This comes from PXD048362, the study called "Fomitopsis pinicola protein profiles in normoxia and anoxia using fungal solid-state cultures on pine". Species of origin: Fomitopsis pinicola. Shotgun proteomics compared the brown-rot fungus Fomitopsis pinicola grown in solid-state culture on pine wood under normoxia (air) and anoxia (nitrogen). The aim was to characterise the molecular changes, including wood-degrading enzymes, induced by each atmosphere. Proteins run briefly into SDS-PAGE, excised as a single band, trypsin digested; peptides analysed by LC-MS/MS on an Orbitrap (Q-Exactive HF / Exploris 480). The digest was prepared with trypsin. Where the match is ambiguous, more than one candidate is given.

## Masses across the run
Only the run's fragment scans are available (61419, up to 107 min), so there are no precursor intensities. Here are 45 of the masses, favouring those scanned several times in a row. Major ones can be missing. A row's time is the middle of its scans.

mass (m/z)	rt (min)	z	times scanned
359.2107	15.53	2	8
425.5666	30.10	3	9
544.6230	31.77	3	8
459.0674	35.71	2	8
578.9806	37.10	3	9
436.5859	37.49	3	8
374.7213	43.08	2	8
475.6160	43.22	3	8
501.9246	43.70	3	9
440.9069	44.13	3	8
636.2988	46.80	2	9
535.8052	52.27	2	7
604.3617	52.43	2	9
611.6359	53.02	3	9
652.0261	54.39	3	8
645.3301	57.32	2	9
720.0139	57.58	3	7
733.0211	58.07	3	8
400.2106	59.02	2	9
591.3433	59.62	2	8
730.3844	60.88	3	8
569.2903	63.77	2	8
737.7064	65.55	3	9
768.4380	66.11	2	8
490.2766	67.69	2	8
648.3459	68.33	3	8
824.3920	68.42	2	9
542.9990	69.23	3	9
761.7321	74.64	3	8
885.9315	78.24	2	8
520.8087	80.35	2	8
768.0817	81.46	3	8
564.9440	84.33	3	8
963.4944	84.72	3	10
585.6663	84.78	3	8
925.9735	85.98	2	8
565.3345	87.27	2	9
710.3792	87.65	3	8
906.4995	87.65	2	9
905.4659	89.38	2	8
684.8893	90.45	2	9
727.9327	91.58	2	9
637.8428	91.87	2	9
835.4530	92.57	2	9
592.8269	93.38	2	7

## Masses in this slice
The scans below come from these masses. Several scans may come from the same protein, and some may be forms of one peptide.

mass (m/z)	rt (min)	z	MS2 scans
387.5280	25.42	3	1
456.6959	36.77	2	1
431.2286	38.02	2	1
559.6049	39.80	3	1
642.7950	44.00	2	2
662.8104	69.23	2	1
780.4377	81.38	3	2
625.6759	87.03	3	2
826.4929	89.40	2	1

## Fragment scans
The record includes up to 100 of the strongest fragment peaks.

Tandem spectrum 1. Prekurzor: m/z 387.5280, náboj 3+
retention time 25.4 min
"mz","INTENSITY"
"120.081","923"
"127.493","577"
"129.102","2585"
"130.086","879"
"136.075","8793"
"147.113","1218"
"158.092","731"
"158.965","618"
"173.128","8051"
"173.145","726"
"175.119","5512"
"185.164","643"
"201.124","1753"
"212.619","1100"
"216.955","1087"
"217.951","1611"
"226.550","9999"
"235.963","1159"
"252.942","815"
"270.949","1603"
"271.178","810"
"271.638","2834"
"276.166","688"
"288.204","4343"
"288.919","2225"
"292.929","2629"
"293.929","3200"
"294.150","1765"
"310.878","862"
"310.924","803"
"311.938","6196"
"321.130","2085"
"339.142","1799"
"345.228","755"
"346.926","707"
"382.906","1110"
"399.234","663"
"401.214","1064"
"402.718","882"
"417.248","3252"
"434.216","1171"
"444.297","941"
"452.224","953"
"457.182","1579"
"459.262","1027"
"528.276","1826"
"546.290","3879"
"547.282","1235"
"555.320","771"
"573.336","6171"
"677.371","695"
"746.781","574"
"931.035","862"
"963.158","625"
Sequence: GGHSIYEEIR
Confidence: 99%
Protein: Phospholipase (FOMPIDRAFT_1053909, S8DX76, Fomitopsis schrenkii)
Peak annotations:
136.08,Imm-Y
158.09,y1-NH3
175.12,y1
271.18,y2-NH3
288.20,y2
321.13,b4-H2O
339.14,b4
399.23,y3-H2O
402.72,y6-H2O++
417.25,y3
434.22,b5-H2O
452.22,b5
528.28,y4-H2O
546.29,y4

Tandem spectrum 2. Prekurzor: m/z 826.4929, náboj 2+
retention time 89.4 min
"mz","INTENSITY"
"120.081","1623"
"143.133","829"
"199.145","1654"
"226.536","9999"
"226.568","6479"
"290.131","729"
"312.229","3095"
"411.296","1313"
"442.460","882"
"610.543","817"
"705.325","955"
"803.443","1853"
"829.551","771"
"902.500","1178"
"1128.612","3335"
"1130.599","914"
Sequence: VVIVIPEVPGFAGQVK
Confidence: 90%
Protein: Phospholipase (FOMPIDRAFT_1053909, S8DX76, Fomitopsis schrenkii)
Peak annotations:
120.08,Imm-F
199.15,b2
312.23,b3
411.30,b4
803.44,y8
902.50,y9
1128.61,y11

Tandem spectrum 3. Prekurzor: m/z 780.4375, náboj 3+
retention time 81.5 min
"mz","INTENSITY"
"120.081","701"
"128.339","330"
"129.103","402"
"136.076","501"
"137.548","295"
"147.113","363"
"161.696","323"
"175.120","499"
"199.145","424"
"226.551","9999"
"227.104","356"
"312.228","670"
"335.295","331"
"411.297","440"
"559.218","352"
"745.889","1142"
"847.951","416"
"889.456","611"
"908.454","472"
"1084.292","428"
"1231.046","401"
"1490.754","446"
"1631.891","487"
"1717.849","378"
Relative to scan 2, the neutral mass is about 687.32 Da heavier. The peaks in common include that scan's b2, b3 and b4. Shifted by that mass: scan 2's y8 to 1490.75 (y14 here).
Sequence: VVIVIPEVPGFAGQVKDETSVR
Confidence: 90%
Protein: Phospholipase (FOMPIDRAFT_1053909, S8DX76, Fomitopsis schrenkii)
Peak annotations:
120.08,Imm-F
175.12,y1
199.15,b2
312.23,b3
411.30,b4
745.89,y14++
908.45,y17++
1490.75,y14

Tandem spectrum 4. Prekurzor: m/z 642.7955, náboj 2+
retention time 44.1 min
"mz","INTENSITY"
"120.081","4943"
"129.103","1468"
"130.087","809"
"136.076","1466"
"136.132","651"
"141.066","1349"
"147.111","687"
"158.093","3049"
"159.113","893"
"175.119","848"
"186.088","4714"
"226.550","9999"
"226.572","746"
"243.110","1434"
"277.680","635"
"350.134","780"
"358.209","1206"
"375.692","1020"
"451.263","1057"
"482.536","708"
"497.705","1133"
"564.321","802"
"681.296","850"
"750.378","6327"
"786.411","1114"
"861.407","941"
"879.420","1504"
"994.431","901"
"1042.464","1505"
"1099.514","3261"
Sequence: NAGYEPSDYIR
Confidence: 99%
Protein: Phospholipase (FOMPIDRAFT_1053909, S8DX76, Fomitopsis schrenkii)
Peak annotations:
136.08,Imm-Y
158.09,a2
175.12,y1
186.09,b2
243.11,b3
350.13,int(GYE)
375.69,y6++
451.26,y3
750.38,y6
861.41,y7-H2O
879.42,y7
1099.51,y9

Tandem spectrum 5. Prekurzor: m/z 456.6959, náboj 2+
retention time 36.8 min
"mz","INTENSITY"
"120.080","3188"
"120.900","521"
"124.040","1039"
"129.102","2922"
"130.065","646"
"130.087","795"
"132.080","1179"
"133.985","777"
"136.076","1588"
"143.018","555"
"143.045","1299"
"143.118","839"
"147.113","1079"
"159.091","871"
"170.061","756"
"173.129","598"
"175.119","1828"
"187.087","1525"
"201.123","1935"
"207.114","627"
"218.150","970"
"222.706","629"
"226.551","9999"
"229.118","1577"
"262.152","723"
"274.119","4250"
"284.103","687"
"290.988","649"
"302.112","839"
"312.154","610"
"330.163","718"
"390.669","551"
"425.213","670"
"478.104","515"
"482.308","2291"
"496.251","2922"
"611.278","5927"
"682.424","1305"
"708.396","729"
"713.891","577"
Sequence: DWDAYSR
Confidence: 99%
Protein: Phospholipase (FOMPIDRAFT_1053909, S8DX76, Fomitopsis schrenkii)
Peak annotations:
136.08,Imm-Y
159.09,Imm-W
175.12,y1
262.15,y2
274.12,a2
284.10,b2-H2O
302.11,b2
390.67,y6-NH3++
425.21,y3
496.25,y4
611.28,y5

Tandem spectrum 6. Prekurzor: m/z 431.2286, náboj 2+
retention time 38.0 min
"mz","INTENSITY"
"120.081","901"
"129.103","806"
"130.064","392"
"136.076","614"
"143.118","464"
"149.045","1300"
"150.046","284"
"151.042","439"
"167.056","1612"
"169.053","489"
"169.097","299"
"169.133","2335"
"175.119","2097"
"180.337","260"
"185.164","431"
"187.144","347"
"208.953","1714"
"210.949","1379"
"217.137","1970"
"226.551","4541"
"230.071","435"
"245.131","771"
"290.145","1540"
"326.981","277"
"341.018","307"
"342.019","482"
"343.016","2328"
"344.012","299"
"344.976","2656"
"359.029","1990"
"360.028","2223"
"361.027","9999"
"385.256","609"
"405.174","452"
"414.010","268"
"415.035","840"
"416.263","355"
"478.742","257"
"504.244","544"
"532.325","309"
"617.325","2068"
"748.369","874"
Sequence: LMIVDDR
Confidence: 99%
Protein: Phospholipase (FOMPIDRAFT_1053909, S8DX76, Fomitopsis schrenkii)
Peak annotations:
175.12,y1
217.14,a2
245.13,b2
290.15,y2
405.17,y3
504.24,y4
617.33,y5
748.37,y6

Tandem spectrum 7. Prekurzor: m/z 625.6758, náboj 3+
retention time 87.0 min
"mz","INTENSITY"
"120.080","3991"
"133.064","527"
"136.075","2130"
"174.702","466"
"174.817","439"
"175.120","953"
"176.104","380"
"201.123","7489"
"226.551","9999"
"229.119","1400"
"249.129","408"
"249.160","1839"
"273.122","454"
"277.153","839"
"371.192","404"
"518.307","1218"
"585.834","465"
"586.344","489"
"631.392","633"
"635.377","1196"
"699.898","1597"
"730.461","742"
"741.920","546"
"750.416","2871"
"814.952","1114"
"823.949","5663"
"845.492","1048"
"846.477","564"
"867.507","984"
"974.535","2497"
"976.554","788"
Sequence: DIFTEVFRPVPTNLAR
Confidence: 90%
Protein: Phospholipase (FOMPIDRAFT_1053909, S8DX76, Fomitopsis schrenkii)
Peak annotations:
120.08,Imm-F
175.12,y1
201.12,a2
229.12,b2
585.83,y10++
635.38,y11++
699.90,y12++
741.92,y13-NH3++
750.42,y13++
814.95,y14-H2O++
823.95,y14++
867.51,y8
Another precursor seems to contribute: YLEDVLPFVR (2+), giving b2 277.15, y4 518.31, y5 631.39, y6 730.46, y7 845.49, y8 974.54

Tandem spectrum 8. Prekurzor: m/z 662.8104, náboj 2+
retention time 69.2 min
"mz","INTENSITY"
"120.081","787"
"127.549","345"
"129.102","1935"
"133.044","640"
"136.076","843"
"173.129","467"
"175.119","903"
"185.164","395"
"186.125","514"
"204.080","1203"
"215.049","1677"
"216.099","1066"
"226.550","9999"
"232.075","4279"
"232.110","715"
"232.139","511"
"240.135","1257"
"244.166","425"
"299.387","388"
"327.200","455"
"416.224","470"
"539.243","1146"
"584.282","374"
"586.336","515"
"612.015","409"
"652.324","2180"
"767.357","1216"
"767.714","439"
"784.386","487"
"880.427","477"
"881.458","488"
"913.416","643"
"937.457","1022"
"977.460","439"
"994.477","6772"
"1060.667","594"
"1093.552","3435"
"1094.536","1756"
Sequence: AC(cam)VGGLDIC(cam)FGR
Confidence: 99%
Protein: Phospholipase (FOMPIDRAFT_1053909, S8DX76, Fomitopsis schrenkii)
Peak annotations:
120.08,Imm-F
133.04,Imm-C(cam)
175.12,y1
204.08,a2
232.08,b2
232.14,y2
327.20,int(VGGL)
539.24,y4
652.32,y5
767.36,y6
880.43,y7
937.46,y8
977.46,y9-NH3
994.48,y9
1093.55,y10

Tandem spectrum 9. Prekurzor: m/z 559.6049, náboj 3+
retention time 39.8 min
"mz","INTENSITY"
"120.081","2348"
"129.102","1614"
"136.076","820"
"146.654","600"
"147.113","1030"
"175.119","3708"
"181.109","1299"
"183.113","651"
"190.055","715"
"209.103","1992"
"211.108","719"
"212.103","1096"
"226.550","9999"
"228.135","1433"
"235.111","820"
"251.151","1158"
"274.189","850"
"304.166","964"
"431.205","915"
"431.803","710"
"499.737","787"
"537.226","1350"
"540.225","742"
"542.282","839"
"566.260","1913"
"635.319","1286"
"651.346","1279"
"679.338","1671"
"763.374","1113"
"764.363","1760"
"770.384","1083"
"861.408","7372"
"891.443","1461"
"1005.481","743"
Sequence: HALEDLHPNIAC(cam)MR
Confidence: 99%
Protein: Phospholipase (FOMPIDRAFT_1053909, S8DX76, Fomitopsis schrenkii)
Peak annotations:
175.12,y1
181.11,a2
209.10,b2
212.10,int(PN)
228.14,int(NI)
251.15,int(LH)
431.21,y7++
499.74,y8++
537.23,y4
566.26,b5
651.35,a6
679.34,b6
764.36,y6
770.38,y13++
861.41,y7

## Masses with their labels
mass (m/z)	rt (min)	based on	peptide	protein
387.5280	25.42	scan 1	GGHSIYEEIR	Phospholipase (S8DX76)
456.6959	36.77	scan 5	DWDAYSR	Phospholipase (S8DX76)
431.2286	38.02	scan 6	LMIVDDR	Phospholipase (S8DX76)
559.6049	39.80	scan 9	HALEDLHPNIAC(cam)MR	Phospholipase (S8DX76)
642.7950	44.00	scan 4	NAGYEPSDYIR	Phospholipase (S8DX76)
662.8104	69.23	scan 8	AC(cam)VGGLDIC(cam)FGR	Phospholipase (S8DX76)
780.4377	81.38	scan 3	VVIVIPEVPGFAGQVKDETSVR	Phospholipase (S8DX76)
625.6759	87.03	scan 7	DIFTEVFRPVPTNLAR	Phospholipase (S8DX76)
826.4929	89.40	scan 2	VVIVIPEVPGFAGQVK	Phospholipase (S8DX76)

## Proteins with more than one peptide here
- Scans 1, 2, 3, 4, 5, 6, 7, 8 and 9: 9 peptides of Phospholipase (FOMPIDRAFT_1053909, S8DX76, Fomitopsis schrenkii). These scans cover residues 156-169, 197-208, 440-461, 474-494, 645-651 and 769-791 of its 852 residues.